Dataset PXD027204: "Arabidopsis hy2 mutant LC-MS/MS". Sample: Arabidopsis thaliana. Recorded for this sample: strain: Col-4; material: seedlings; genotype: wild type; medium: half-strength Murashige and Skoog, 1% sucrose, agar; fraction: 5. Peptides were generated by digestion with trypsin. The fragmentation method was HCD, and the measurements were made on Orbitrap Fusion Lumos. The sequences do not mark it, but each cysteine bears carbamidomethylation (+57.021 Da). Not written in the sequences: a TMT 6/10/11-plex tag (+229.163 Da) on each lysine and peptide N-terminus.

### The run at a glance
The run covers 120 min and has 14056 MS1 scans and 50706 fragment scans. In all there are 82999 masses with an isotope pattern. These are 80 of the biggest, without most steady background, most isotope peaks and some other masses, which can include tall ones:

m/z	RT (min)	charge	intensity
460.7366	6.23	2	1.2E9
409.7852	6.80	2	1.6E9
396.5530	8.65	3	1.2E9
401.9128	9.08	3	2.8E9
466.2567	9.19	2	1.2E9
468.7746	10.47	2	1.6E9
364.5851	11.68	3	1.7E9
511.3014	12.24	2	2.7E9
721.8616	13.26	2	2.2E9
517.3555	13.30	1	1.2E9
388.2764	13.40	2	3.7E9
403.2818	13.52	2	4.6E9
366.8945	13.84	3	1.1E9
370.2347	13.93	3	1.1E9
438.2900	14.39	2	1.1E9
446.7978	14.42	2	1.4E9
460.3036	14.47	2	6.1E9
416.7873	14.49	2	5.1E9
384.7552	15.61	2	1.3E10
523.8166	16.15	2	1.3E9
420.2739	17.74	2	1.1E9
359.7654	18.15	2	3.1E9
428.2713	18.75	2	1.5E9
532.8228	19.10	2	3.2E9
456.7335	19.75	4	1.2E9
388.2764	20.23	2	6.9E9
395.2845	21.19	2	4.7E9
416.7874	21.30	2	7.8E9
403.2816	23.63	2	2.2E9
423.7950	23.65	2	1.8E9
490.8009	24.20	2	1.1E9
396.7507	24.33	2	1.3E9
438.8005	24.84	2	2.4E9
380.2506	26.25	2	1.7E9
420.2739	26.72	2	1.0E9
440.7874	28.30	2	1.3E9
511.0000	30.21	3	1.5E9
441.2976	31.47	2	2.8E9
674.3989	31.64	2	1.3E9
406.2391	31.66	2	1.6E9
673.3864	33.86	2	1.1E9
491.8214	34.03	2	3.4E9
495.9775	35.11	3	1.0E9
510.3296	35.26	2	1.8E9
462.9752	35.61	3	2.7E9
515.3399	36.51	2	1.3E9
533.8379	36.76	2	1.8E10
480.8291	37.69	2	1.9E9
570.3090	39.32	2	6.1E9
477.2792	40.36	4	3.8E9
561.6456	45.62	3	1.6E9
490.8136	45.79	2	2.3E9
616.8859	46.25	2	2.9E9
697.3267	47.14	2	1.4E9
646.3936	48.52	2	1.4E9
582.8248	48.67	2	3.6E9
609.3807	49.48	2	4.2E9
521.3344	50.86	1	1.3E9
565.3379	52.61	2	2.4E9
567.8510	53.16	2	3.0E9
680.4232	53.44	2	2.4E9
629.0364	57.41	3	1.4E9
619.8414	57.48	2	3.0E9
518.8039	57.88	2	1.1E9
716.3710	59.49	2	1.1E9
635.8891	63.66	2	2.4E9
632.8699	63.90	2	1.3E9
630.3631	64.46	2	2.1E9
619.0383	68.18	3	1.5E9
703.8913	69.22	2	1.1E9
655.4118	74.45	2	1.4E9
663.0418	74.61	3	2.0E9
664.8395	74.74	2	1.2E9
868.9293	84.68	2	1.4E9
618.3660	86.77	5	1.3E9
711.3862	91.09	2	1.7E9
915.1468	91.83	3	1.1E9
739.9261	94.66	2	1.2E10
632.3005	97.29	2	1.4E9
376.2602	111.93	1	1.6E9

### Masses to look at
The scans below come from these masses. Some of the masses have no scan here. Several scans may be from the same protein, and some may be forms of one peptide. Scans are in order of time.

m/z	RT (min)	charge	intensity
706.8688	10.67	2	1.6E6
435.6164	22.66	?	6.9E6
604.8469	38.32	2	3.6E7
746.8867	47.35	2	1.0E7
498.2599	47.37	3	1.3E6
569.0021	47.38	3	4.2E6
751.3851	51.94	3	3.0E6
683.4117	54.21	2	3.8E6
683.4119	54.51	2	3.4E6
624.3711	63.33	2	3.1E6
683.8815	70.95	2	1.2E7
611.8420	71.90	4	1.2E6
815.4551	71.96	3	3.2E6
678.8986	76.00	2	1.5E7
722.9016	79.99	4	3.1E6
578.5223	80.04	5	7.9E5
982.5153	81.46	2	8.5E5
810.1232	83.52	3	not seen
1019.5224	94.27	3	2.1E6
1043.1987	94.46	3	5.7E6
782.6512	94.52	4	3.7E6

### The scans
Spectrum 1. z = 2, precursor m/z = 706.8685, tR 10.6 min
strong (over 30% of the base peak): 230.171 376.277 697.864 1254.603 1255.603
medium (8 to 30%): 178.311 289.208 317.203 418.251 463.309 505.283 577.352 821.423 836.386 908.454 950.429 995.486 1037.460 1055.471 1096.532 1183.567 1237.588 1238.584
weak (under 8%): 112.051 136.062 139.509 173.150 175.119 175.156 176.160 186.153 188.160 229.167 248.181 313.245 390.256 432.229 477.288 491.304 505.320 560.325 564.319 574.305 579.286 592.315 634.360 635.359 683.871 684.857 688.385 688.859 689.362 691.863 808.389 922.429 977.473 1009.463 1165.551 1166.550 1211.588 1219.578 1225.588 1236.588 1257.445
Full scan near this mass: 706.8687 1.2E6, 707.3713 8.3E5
Rank 1: STSSDENSK, 0.99
From: non-specific serine/threonine protein kinase (AT9943_LOCUS21169, A0A7G2FDB0)
Assigned peaks:
whole tag: 230.171
a1: 289.208
b1: 317.203
y1: 376.277
a2: 390.256
b2: 418.251
y2: 463.309
a3: 477.288
b3: 505.283
y3-NH3: 560.325
a4: 564.319
b4-H2O: 574.305
y3: 577.352
b4: 592.315
y4-H2O: 688.385
y4-NH3: 689.362
precursor-H2O^2+: 697.864
a6: 808.389
y5: 821.423
b6: 836.386
y6: 908.454
a7: 922.429
b7: 950.429
y7-H2O: 977.473
y7: 995.486
a8: 1009.463
b8: 1037.460
y8: 1096.532

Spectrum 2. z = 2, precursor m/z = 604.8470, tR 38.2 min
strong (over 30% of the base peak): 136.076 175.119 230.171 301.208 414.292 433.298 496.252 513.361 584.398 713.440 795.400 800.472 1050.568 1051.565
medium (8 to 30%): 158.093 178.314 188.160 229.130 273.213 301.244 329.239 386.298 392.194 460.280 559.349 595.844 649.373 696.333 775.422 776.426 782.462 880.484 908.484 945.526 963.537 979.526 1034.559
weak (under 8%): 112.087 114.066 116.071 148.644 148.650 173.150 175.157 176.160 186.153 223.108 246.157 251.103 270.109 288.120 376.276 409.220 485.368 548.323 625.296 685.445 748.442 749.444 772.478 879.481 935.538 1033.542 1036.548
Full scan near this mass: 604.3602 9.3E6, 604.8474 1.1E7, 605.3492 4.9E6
Rank 1: AIVAESYAR, 0.99
From: 3-isopropylmalate dehydratase small subunit 2 (SSU2, Q9ZW84)
Assigned peaks:
immonium R-NH3: 112.087
immonium Y: 136.076
y1-NH3: 158.093
y1: 175.119
SY-CO internal: 223.108
y2-NH3: 229.130
whole tag: 230.171
y2: 246.157
SY internal: 251.103
AES-H2O internal: 270.109
a1: 273.213
AES internal: 288.120
b1: 301.208
a2: 386.298
y3-NH3: 392.194
y3: 409.220
b2: 414.292
a3: 485.368
y4: 496.252
b3: 513.361
b4: 584.398
precursor-H2O^2+: 595.844
y5: 625.296
a5: 685.445
y6: 696.333
b5: 713.440
a6: 772.478
b6-H2O: 782.462
y7: 795.400
b6: 800.472
y8: 908.484
a7: 935.538
b7-H2O: 945.526
b7: 963.537
Apparently also in the isolation window: VMVTDGK (2+, m/z 604.36): y1 376.276, y2 433.298, b2 460.280, y3 548.323, b3 559.349, y4 649.373, y5 748.442, b5 775.422, y6 879.481

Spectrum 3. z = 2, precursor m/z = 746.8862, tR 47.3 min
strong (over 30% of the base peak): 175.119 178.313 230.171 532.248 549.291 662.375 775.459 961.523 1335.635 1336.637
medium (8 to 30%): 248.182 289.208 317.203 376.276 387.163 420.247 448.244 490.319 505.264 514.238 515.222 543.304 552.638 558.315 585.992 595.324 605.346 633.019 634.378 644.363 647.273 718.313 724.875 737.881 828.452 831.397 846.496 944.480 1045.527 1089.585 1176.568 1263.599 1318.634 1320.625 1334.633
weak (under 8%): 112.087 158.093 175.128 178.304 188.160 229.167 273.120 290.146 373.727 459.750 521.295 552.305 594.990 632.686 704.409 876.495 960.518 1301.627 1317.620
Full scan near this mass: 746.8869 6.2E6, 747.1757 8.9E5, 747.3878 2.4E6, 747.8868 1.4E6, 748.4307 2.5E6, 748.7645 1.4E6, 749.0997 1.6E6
Rank 1: SMTLIADQNDR, 0.99
From: Alpha-galactosidase 2 (AGAL2, Q8RX86)
Assigned peaks:
immonium R-NH3: 112.087
y1-NH3: 158.093
y1: 175.119
whole tag: 230.171
y2-NH3: 273.120
a1: 289.208
y2: 290.146
b1: 317.203
y3-NH3: 387.163
a2: 420.247
b2: 448.244
y4-H2O: 514.238
y4-NH3: 515.222
a3: 521.295
y4: 532.248
b3: 549.291
a4: 634.378
b4-H2O: 644.363
y5: 647.273
b4: 662.375
y6: 718.313
precursor-H2O^2+: 737.881
b5: 775.459
y7: 831.397
b6: 846.496
y8: 944.480
b7: 961.523
y9: 1045.527
b8: 1089.585
y10: 1176.568
b10-NH3: 1301.627

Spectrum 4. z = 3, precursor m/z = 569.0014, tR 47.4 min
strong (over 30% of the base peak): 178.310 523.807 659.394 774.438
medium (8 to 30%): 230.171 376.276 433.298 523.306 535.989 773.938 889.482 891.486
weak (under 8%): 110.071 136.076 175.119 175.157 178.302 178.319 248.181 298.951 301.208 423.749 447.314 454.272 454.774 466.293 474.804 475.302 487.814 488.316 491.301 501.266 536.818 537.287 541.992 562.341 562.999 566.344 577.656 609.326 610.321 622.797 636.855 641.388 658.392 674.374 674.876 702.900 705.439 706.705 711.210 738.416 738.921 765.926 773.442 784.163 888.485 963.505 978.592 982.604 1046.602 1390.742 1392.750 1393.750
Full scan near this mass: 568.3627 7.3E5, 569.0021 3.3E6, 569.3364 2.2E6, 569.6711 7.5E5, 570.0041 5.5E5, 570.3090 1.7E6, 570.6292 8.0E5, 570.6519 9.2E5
Rank 1: ASWKDPEGK, 0.99
From: Peptidyl-prolyl cis-trans isomerase Pin1 (PIN1, Q9SL42)
Assigned peaks:
whole tag: 230.171
b1: 301.208
y1: 376.276
y2: 433.298
b4^2+: 466.293
b5^2+: 523.807
y3: 562.341
precursor-H2O^3+: 562.999
y6^2+: 566.344
b7^2+: 636.855
y4-H2O: 641.388
y4: 659.394
y8^2+: 702.900
b5: 1046.602

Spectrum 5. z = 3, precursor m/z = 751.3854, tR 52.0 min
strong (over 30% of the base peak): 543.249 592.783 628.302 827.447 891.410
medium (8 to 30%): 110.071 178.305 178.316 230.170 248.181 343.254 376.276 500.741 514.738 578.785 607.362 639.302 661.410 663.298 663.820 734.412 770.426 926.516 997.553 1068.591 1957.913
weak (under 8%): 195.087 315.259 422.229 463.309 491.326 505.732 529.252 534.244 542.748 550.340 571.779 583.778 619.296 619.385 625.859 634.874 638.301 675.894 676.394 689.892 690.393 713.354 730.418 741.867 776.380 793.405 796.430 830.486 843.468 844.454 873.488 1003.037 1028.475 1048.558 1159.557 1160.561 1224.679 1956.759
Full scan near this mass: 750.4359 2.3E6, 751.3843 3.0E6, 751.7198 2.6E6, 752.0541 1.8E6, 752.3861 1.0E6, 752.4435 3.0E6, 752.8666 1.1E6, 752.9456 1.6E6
Rank 1: CGTDLDHGVAAVGYGSSK, 0.99
From: Cysteine protease XCP1 (XCP1, O65493)
Assigned peaks:
immonium H: 110.071
HG internal: 195.087
whole tag: 230.170
y1: 376.276
y2: 463.309
b7-H2O^2+: 505.732
b7^2+: 514.738
b8-H2O^2+: 534.244
b8^2+: 543.249
y3: 550.340
b9-H2O^2+: 583.778
b9^2+: 592.783
y4: 607.362
b10-H2O^2+: 619.296
b10^2+: 628.302
b4: 663.298
b11^2+: 663.820
b12^2+: 713.354
b13^2+: 741.867
y5: 770.426
b5: 776.380
y6: 827.447
b6: 891.410
y7: 926.516
y8: 997.553
b7: 1028.475
y9: 1068.591
y11: 1224.679

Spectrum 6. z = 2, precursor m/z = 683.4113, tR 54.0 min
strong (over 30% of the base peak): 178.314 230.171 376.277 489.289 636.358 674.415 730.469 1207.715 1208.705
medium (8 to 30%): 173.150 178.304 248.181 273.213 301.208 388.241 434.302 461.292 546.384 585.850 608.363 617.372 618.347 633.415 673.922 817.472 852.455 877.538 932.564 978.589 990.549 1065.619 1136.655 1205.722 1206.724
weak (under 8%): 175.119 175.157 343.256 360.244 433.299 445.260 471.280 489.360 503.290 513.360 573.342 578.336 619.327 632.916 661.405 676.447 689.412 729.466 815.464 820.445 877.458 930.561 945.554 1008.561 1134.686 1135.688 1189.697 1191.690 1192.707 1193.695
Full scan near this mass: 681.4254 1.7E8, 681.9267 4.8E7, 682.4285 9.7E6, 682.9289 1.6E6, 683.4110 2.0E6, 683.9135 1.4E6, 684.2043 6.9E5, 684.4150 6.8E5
Rank 1: ASTFPSGIK, 0.99
From: Alpha-galactosidase 2 (AGAL2, Q8RX86)
Assigned peaks:
whole tag: 230.171
a1: 273.213
b1: 301.208
a2: 360.244
y1: 376.277
b2: 388.241
a3: 461.292
b3-H2O: 471.280
b3: 489.289
y2: 489.360
y3: 546.384
a4: 608.363
b4-H2O: 618.347
y4: 633.415
b4: 636.358
y5: 730.469
b6: 820.445
b7: 877.458
y6: 877.538
y7: 978.589
b8: 990.549
y8: 1065.619

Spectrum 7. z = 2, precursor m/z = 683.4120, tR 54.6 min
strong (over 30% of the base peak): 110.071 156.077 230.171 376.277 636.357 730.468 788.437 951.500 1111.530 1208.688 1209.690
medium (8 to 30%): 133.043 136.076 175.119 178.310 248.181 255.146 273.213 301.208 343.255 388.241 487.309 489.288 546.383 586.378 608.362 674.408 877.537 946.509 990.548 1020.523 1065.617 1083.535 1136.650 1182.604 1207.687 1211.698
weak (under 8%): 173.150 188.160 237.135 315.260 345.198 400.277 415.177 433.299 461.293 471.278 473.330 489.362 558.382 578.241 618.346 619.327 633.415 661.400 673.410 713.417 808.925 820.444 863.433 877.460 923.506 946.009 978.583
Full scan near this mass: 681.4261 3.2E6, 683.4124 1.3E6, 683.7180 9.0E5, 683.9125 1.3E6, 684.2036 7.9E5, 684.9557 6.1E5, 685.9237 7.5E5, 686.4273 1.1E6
The same precursor as scan 6. Shared peaks include scan 6's y1, y2, y3, y4, y5, y6, y7 and y8.
Rank 1: ASTFPSGIK, 0.99
From: Alpha-galactosidase 2 (AGAL2, Q8RX86)
Assigned peaks:
whole tag: 230.171
a1: 273.213
b1: 301.208
y1: 376.277
b2: 388.241
a3: 461.293
b3-H2O: 471.278
b3: 489.288
y2: 489.362
y3: 546.383
a4: 608.362
b4-H2O: 618.346
y4: 633.415
b4: 636.357
precursor-H2O^2+: 674.408
y5: 730.468
b6: 820.444
b7: 877.460
y6: 877.537
y7: 978.583
b8: 990.548
y8: 1065.617

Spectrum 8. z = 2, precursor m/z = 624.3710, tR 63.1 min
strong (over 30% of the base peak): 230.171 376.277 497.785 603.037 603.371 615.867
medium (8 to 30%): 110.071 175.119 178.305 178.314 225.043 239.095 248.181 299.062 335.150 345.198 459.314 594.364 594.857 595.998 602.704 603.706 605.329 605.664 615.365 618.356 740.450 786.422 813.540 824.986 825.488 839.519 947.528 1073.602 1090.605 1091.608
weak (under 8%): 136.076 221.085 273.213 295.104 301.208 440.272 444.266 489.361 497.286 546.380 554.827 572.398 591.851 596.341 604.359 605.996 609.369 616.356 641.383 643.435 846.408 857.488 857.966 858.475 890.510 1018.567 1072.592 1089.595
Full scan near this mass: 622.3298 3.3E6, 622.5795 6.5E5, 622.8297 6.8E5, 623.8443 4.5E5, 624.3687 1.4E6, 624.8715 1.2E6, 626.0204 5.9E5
Rank 1: AGPVSVVFSR, 0.99
From: Uncharacterized protein (AXX17_At5g17630, A0A178UIN7)
Assigned peaks:
y1: 175.119
whole tag: 230.171
a1: 273.213
b1: 301.208
precursor-H2O^2+: 615.365
b5: 641.383
b6: 740.450
b7: 839.519
y8: 890.510
y9: 947.528

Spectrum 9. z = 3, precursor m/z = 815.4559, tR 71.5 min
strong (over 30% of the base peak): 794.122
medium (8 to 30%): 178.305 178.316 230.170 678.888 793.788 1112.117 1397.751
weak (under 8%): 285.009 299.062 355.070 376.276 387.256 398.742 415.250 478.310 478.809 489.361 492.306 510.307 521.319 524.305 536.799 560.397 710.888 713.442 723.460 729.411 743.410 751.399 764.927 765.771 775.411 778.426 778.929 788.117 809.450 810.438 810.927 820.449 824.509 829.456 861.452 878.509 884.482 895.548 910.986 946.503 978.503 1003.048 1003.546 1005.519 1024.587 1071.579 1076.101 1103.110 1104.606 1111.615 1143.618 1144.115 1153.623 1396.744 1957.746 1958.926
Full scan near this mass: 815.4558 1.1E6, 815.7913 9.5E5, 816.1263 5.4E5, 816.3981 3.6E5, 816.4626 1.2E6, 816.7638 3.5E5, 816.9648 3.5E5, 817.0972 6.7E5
Rank 1: GQM[+15.9949]QKPFEEATYALK, 0.99
From: Peptidyl-prolyl cis-trans isomerase Pin1 (PIN1, Q9SL42)
Assigned peaks:
whole tag: 230.170
y1: 376.276
a2: 387.256
b2: 415.250
y2: 489.361
b5^2+: 524.305
y3: 560.397
b8^2+: 710.888
y4: 723.460
b9^2+: 775.411
precursor-CH4SO^3+: 794.122
precursor-H2O^3+: 809.450
b10^2+: 810.927
y5: 824.509
b11^2+: 861.452
y6: 895.548
b13^2+: 978.503
y7: 1024.587
y8: 1153.623
y10: 1397.751

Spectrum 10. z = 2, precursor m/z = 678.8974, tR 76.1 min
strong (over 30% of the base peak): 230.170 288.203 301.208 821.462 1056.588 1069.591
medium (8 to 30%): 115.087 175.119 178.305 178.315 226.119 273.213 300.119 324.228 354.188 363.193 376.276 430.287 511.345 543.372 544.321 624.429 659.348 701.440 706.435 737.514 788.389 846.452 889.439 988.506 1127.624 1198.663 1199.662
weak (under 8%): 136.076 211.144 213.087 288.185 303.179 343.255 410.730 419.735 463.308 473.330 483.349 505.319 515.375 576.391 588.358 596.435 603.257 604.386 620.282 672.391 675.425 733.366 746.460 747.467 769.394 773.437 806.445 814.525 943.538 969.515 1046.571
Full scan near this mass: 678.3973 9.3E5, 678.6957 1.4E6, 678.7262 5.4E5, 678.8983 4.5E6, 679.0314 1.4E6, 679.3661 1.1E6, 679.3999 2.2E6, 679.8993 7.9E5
Rank 1: APLLIGCDLR, 0.90 / APLLLGCDIR, 0.05
The I/L forms fit the peaks equally well.
From: Alpha-galactosidase 2 (AGAL2, Q8RX86) (or a close relative)
Assigned peaks for the leading candidate:
y1: 175.119
PL internal: 211.144
whole tag: 230.170
a1: 273.213
y2: 288.203
b1: 301.208
PLL internal: 324.228
a3: 483.349
b3: 511.345
a4: 596.435
y5-NH3: 603.257
y5: 620.282
b4: 624.429
y6: 733.366
b5: 737.514
y7: 846.452
y9: 1056.588
b8: 1069.591
Apparently also in the isolation window: LSIYDPQVTEDQIQR (3+, m/z 678.70): y2 303.179, b2 430.287, b3 543.372, y4 544.321, y5 659.348, b4 706.435, y6 788.389, b5 821.462, y7 889.439, y8 988.506, b7 1046.571

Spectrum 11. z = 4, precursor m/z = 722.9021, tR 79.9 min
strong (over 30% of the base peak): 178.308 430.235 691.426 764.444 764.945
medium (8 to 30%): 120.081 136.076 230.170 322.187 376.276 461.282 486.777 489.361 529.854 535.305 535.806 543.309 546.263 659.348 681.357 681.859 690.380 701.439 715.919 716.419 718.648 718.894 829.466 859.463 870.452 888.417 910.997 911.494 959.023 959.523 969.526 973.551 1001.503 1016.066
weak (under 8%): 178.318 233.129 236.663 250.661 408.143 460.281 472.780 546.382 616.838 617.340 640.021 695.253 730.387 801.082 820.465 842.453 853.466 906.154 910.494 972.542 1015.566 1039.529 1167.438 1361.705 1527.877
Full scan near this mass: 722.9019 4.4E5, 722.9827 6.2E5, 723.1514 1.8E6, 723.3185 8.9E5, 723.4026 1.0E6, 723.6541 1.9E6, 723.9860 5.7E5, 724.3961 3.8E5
Rank 1: RNPFDLPYEPNEEKPDLK, 0.99
From: Uncharacterized protein (AXX17_At5g17630, A0A178UIN7)
Assigned peaks:
immonium F: 120.081
immonium Y: 136.076
whole tag: 230.170
b2^2+: 250.661
y1: 376.276
b5^2+: 430.235
b6^2+: 486.777
y2: 489.361
y5^2+: 529.854
b7^2+: 535.305
b7^2+ isotope: 535.806
b8^2+: 616.838
b8^2+ isotope: 617.340
b9^2+: 681.357
b9^2+ isotope: 681.859
y4: 701.439
y8^2+: 715.919
y8^2+ isotope: 716.419
precursor-NH3^4+: 718.648
precursor-NH3^4+ isotope: 718.894
y9^2+: 764.444
y9^2+ isotope: 764.945
b5: 859.463
y11^2+: 910.494
y11^2+ isotope: 910.997
y11^2+ 2nd isotope: 911.494
y12^2+: 959.023
b6: 972.542
b6 isotope: 973.551
y13^2+: 1015.566
b9: 1361.705
y9: 1527.877

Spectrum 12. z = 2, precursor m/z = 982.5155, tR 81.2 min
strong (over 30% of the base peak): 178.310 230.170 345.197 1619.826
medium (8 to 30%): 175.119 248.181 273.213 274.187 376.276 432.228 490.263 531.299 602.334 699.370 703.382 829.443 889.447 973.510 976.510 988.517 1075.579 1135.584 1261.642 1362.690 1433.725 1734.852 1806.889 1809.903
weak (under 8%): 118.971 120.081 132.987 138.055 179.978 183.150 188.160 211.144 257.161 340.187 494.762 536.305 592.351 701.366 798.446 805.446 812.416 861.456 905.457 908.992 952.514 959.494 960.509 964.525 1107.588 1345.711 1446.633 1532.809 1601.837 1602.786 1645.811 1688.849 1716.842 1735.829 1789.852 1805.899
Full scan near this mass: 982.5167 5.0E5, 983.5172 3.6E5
Rank 1: N[+0.9840]SVATGEVFPLESEVR, 0.99
From: 3-isopropylmalate dehydratase small subunit 2 (SSU2, Q9ZW84)
Assigned peaks:
immonium F: 120.081
y1: 175.119
PL-CO internal: 183.150
PL internal: 211.144
whole tag: 230.170
y2-NH3: 257.161
y2: 274.187
PLE internal: 340.187
b1: 345.197
b2: 432.228
y4: 490.263
b3: 531.299
b4: 602.334
b5: 703.382
y7-NH3: 812.416
y7: 829.443
a7: 861.456
b7: 889.447
precursor-H2O^2+: 973.510
y8: 976.510
b8: 988.517
y9: 1075.579
a9: 1107.588
b9: 1135.584
y11: 1261.642
b11: 1345.711
y12: 1362.690
y13: 1433.725
y14: 1532.809
y15: 1619.826

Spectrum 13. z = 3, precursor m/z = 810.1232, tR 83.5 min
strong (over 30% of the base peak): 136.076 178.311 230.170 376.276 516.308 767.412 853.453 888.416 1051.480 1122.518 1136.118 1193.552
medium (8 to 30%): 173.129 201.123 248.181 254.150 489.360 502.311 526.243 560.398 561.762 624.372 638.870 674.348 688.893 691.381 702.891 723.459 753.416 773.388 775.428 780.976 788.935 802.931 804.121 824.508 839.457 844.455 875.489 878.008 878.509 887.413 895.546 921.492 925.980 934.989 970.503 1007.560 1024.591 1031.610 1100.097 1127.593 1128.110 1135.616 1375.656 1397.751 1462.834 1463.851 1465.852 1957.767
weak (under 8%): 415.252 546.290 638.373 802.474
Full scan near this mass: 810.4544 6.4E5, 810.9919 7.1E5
Compared with scan 9, this peptide measures about 16.00 Da lighter. Shared peaks include scan 9's y1, y2, y3, y4, y5, y6, y7 and y10. Moved by the same mass, divided by the ion's charge: scan 9's b5^2+ to 516.308, b8^2+ to 702.891, b9^2+ to 767.412, b10^2+ to 802.931, b11^2+ to 853.453.
Rank 1: GQMQKPFEEATYALK, 0.99
From: Peptidyl-prolyl cis-trans isomerase Pin1 (PIN1, Q9SL42)
Assigned peaks:
immonium Y: 136.076
whole tag: 230.170
y1: 376.276
b2: 415.252
y2: 489.360
b5^2+: 516.308
b3: 546.290
y3: 560.398
b7^2+: 638.373
b7^2+ isotope: 638.870
b4: 674.348
b8^2+: 702.891
y4: 723.459
b9^2+: 767.412
b10^2+: 802.931
precursor-H2O^3+: 804.121
y5: 824.508
b11-H2O^2+: 844.455
b11^2+: 853.453
y11^2+: 878.008
y11^2+ isotope: 878.509
y6: 895.546
b12-H2O^2+: 925.980
b12^2+: 934.989
b13^2+: 970.503
y13^2+: 1007.560
y7: 1024.591
b5: 1031.610
y8-H2O: 1135.616
y10: 1397.751

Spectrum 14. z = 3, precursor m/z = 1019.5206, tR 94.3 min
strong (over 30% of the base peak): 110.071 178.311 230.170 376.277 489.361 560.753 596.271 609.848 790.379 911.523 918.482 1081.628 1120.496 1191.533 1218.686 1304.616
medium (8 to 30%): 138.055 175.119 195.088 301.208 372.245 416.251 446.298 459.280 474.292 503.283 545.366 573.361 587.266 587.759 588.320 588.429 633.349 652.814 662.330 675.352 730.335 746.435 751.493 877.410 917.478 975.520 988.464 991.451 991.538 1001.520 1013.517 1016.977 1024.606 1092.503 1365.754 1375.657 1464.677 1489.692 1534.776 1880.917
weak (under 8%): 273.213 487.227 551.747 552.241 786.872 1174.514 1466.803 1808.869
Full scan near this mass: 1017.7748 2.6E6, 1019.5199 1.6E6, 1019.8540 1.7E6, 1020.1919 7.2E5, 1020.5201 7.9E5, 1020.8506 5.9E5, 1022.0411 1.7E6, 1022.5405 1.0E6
Rank 1: AASESDSNEALANTTFHGLCYVLK, 0.99
From: 3-isopropylmalate dehydratase small subunit 2 (SSU2, Q9ZW84)
Assigned peaks:
immonium H: 110.071
HG internal: 195.088
whole tag: 230.170
a1: 273.213
b1: 301.208
b2: 372.245
y1: 376.277
b3: 459.280
TTFH internal: 487.227
y2: 489.361
b4: 588.320
y3: 588.429
y8^2+: 609.848
b5: 675.352
y4: 751.493
b6: 790.379
b7: 877.410
y5: 911.523
b17^2+: 988.464
b8: 991.451
precursor-H2O^3+: 1013.517
b18^2+: 1016.977
y6: 1024.606
y7: 1081.628
a9: 1092.503
b9: 1120.496
b10-NH3: 1174.514
b10: 1191.533
y8: 1218.686
b11: 1304.616
y9: 1365.754
b12: 1375.657
y10: 1466.803
b13: 1489.692

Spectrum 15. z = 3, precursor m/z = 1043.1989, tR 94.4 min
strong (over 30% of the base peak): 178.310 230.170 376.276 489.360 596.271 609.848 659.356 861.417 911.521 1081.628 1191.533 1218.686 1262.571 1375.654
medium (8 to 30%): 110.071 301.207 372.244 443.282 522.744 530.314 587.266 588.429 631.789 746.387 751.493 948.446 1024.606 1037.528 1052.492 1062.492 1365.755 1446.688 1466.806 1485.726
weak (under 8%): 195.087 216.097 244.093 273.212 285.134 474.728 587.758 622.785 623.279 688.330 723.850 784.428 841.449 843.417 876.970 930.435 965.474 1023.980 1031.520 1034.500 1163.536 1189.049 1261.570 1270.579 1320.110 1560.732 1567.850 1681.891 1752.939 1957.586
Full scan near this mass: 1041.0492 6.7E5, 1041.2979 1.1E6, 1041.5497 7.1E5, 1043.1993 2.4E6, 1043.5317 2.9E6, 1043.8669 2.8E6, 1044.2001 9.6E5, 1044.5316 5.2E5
Relative to scan 14, the neutral mass is about 71.03 Da heavier. Shared peaks include scan 14's y4, y5, y6, y7, y8, y8^2+, y9 and y10. Shifted by that mass: scan 14's b3 to 530.314 (b4 here), b4 to 659.356 (b5 here), b5 to 746.387 (b6 here), b6 to 861.417 (b7 here), b7 to 948.446 (b8 here).
Rank 1: AAASESDSNEALANTTFHGLCYVLK, 0.99
From: 3-isopropylmalate dehydratase small subunit 2 (SSU2, Q9ZW84)
Assigned peaks:
immonium H: 110.071
HG internal: 195.087
NT internal: 216.097
whole tag: 230.170
NE internal: 244.093
a1: 273.212
FH internal: 285.134
b1: 301.207
b2: 372.244
y1: 376.276
b3: 443.282
y2: 489.360
b4: 530.314
y3: 588.429
y8^2+: 609.848
b5: 659.356
b6: 746.387
y4: 751.493
y11^2+: 784.428
y12^2+: 841.449
b7: 861.417
y13^2+: 876.970
y5: 911.521
b8-H2O: 930.435
b8: 948.446
b18^2+: 1023.980
y6: 1024.606
a9: 1034.500
precursor-NH3^3+: 1037.528
b19^2+: 1052.492
b9: 1062.492
y7: 1081.628
a10: 1163.536
b21^2+: 1189.049
b10: 1191.533
y8: 1218.686
b22-H2O^2+: 1261.570
b11: 1262.571
b22^2+: 1270.579
b23^2+: 1320.110
y9: 1365.755
b12: 1375.654
b13: 1446.688
y10: 1466.806
b14: 1560.732
y11: 1567.850
y12: 1681.891
y13: 1752.939

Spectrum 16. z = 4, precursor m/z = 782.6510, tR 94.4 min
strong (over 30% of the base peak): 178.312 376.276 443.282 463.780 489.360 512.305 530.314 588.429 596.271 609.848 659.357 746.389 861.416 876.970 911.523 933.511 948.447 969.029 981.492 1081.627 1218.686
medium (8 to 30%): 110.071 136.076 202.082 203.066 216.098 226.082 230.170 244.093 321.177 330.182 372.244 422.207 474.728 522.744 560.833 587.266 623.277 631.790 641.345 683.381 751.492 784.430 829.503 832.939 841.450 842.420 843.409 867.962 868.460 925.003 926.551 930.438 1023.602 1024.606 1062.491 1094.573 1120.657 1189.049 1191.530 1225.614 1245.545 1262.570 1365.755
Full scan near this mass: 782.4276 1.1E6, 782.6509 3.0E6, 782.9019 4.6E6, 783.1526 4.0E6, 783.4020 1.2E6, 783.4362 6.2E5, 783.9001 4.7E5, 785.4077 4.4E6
Same neutral mass as scan 15, in a different charge state and at about the same time. Recurring here: scan 15's y6, y7, y8, y8^2+, y9, y11^2+, y12^2+ and y13^2+.
Rank 1: AAASESDSNEALANTTFHGLCYVLK, 0.99
From: 3-isopropylmalate dehydratase small subunit 2 (SSU2, Q9ZW84)
Assigned peaks:
immonium H: 110.071
immonium Y: 136.076
SN internal: 202.082
SD internal: 203.066
NT internal: 216.098
NE-H2O internal: 226.082
whole tag: 230.170
NE internal: 244.093
b2: 372.244
y1: 376.276
b3: 443.282
y2: 489.360
b4-H2O: 512.305
b4: 530.314
y3: 588.429
y8^2+: 609.848
b5-H2O: 641.345
b5: 659.357
y9^2+: 683.381
b6: 746.389
y4: 751.492
y11^2+: 784.430
y12-NH3^2+: 832.939
y12^2+: 841.450
b7-H2O: 843.409
b7: 861.416
y13-H2O^2+: 867.962
y13-NH3^2+: 868.460
y13^2+: 876.970
y5: 911.523
y14-NH3^2+: 925.003
b8-H2O: 930.438
y14^2+: 933.511
b8: 948.447
y15^2+: 969.029
y6: 1024.606
b9: 1062.491
y7: 1081.627
b21^2+: 1189.049
b10: 1191.530
y8: 1218.686
b11-NH3: 1245.545
b11: 1262.570
y9: 1365.755

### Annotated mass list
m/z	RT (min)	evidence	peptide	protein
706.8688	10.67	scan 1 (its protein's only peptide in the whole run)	STSSDENSK	non-specific serine/threonine protein kinase (A0A7G2FDB0) (rests on one peptide)
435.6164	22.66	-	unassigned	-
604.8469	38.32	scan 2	AIVAESYAR	SSU2
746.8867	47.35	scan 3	SMTLIADQNDR	AGAL2
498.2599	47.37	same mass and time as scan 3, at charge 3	SMTLIADQNDR	AGAL2
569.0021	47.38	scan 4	ASWKDPEGK	PIN1
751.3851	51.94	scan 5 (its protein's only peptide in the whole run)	CGTDLDHGVAAVGYGSSK	XCP1 (rests on one peptide)
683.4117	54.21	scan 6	ASTFPSGIK	AGAL2
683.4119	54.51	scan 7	ASTFPSGIK	AGAL2
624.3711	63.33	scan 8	AGPVSVVFSR	Uncharacterized protein (A0A178UIN7)
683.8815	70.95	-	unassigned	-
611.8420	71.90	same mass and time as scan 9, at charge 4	GQM[+15.9949]QKPFEEATYALK	PIN1
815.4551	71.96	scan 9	GQM[+15.9949]QKPFEEATYALK	PIN1
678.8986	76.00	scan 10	APLLIGCDLR	AGAL2 (or a close relative)
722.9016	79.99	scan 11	RNPFDLPYEPNEEKPDLK	Uncharacterized protein (A0A178UIN7)
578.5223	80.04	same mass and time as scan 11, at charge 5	RNPFDLPYEPNEEKPDLK	Uncharacterized protein (A0A178UIN7)
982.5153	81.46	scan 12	N[+0.9840]SVATGEVFPLESEVR	SSU2
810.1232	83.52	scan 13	GQMQKPFEEATYALK	PIN1
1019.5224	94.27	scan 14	AASESDSNEALANTTFHGLCYVLK	SSU2
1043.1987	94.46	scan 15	AAASESDSNEALANTTFHGLCYVLK	SSU2
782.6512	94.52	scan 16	AAASESDSNEALANTTFHGLCYVLK	SSU2

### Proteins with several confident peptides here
- Scans 2, 12, 14, 15 and 16: 4 peptides of 3-isopropylmalate dehydratase small subunit 2 (SSU2, Q9ZW84). These scans cover residues 60-84, 166-174 and 179-194 of its 256 residues.
- Scans 3, 6, 7 and 10: 3 peptides of Alpha-galactosidase 2 (AGAL2, Q8RX86). These scans cover residues 100-108, 223-233 and 273-282 of its 396 residues. 1 of the peptides could also come from a close relative.
- Scans 4, 9 and 13: 2 peptides of Peptidyl-prolyl cis-trans isomerase Pin1 (PIN1, Q9SL42). These scans cover residues 23-31 and 84-98 of its 119 residues.
- Scans 8 and 11: 2 peptides of Uncharacterized protein (AXX17_At5g17630, A0A178UIN7). These scans cover residues 455-472 and 996-1005 of its 1350 residues.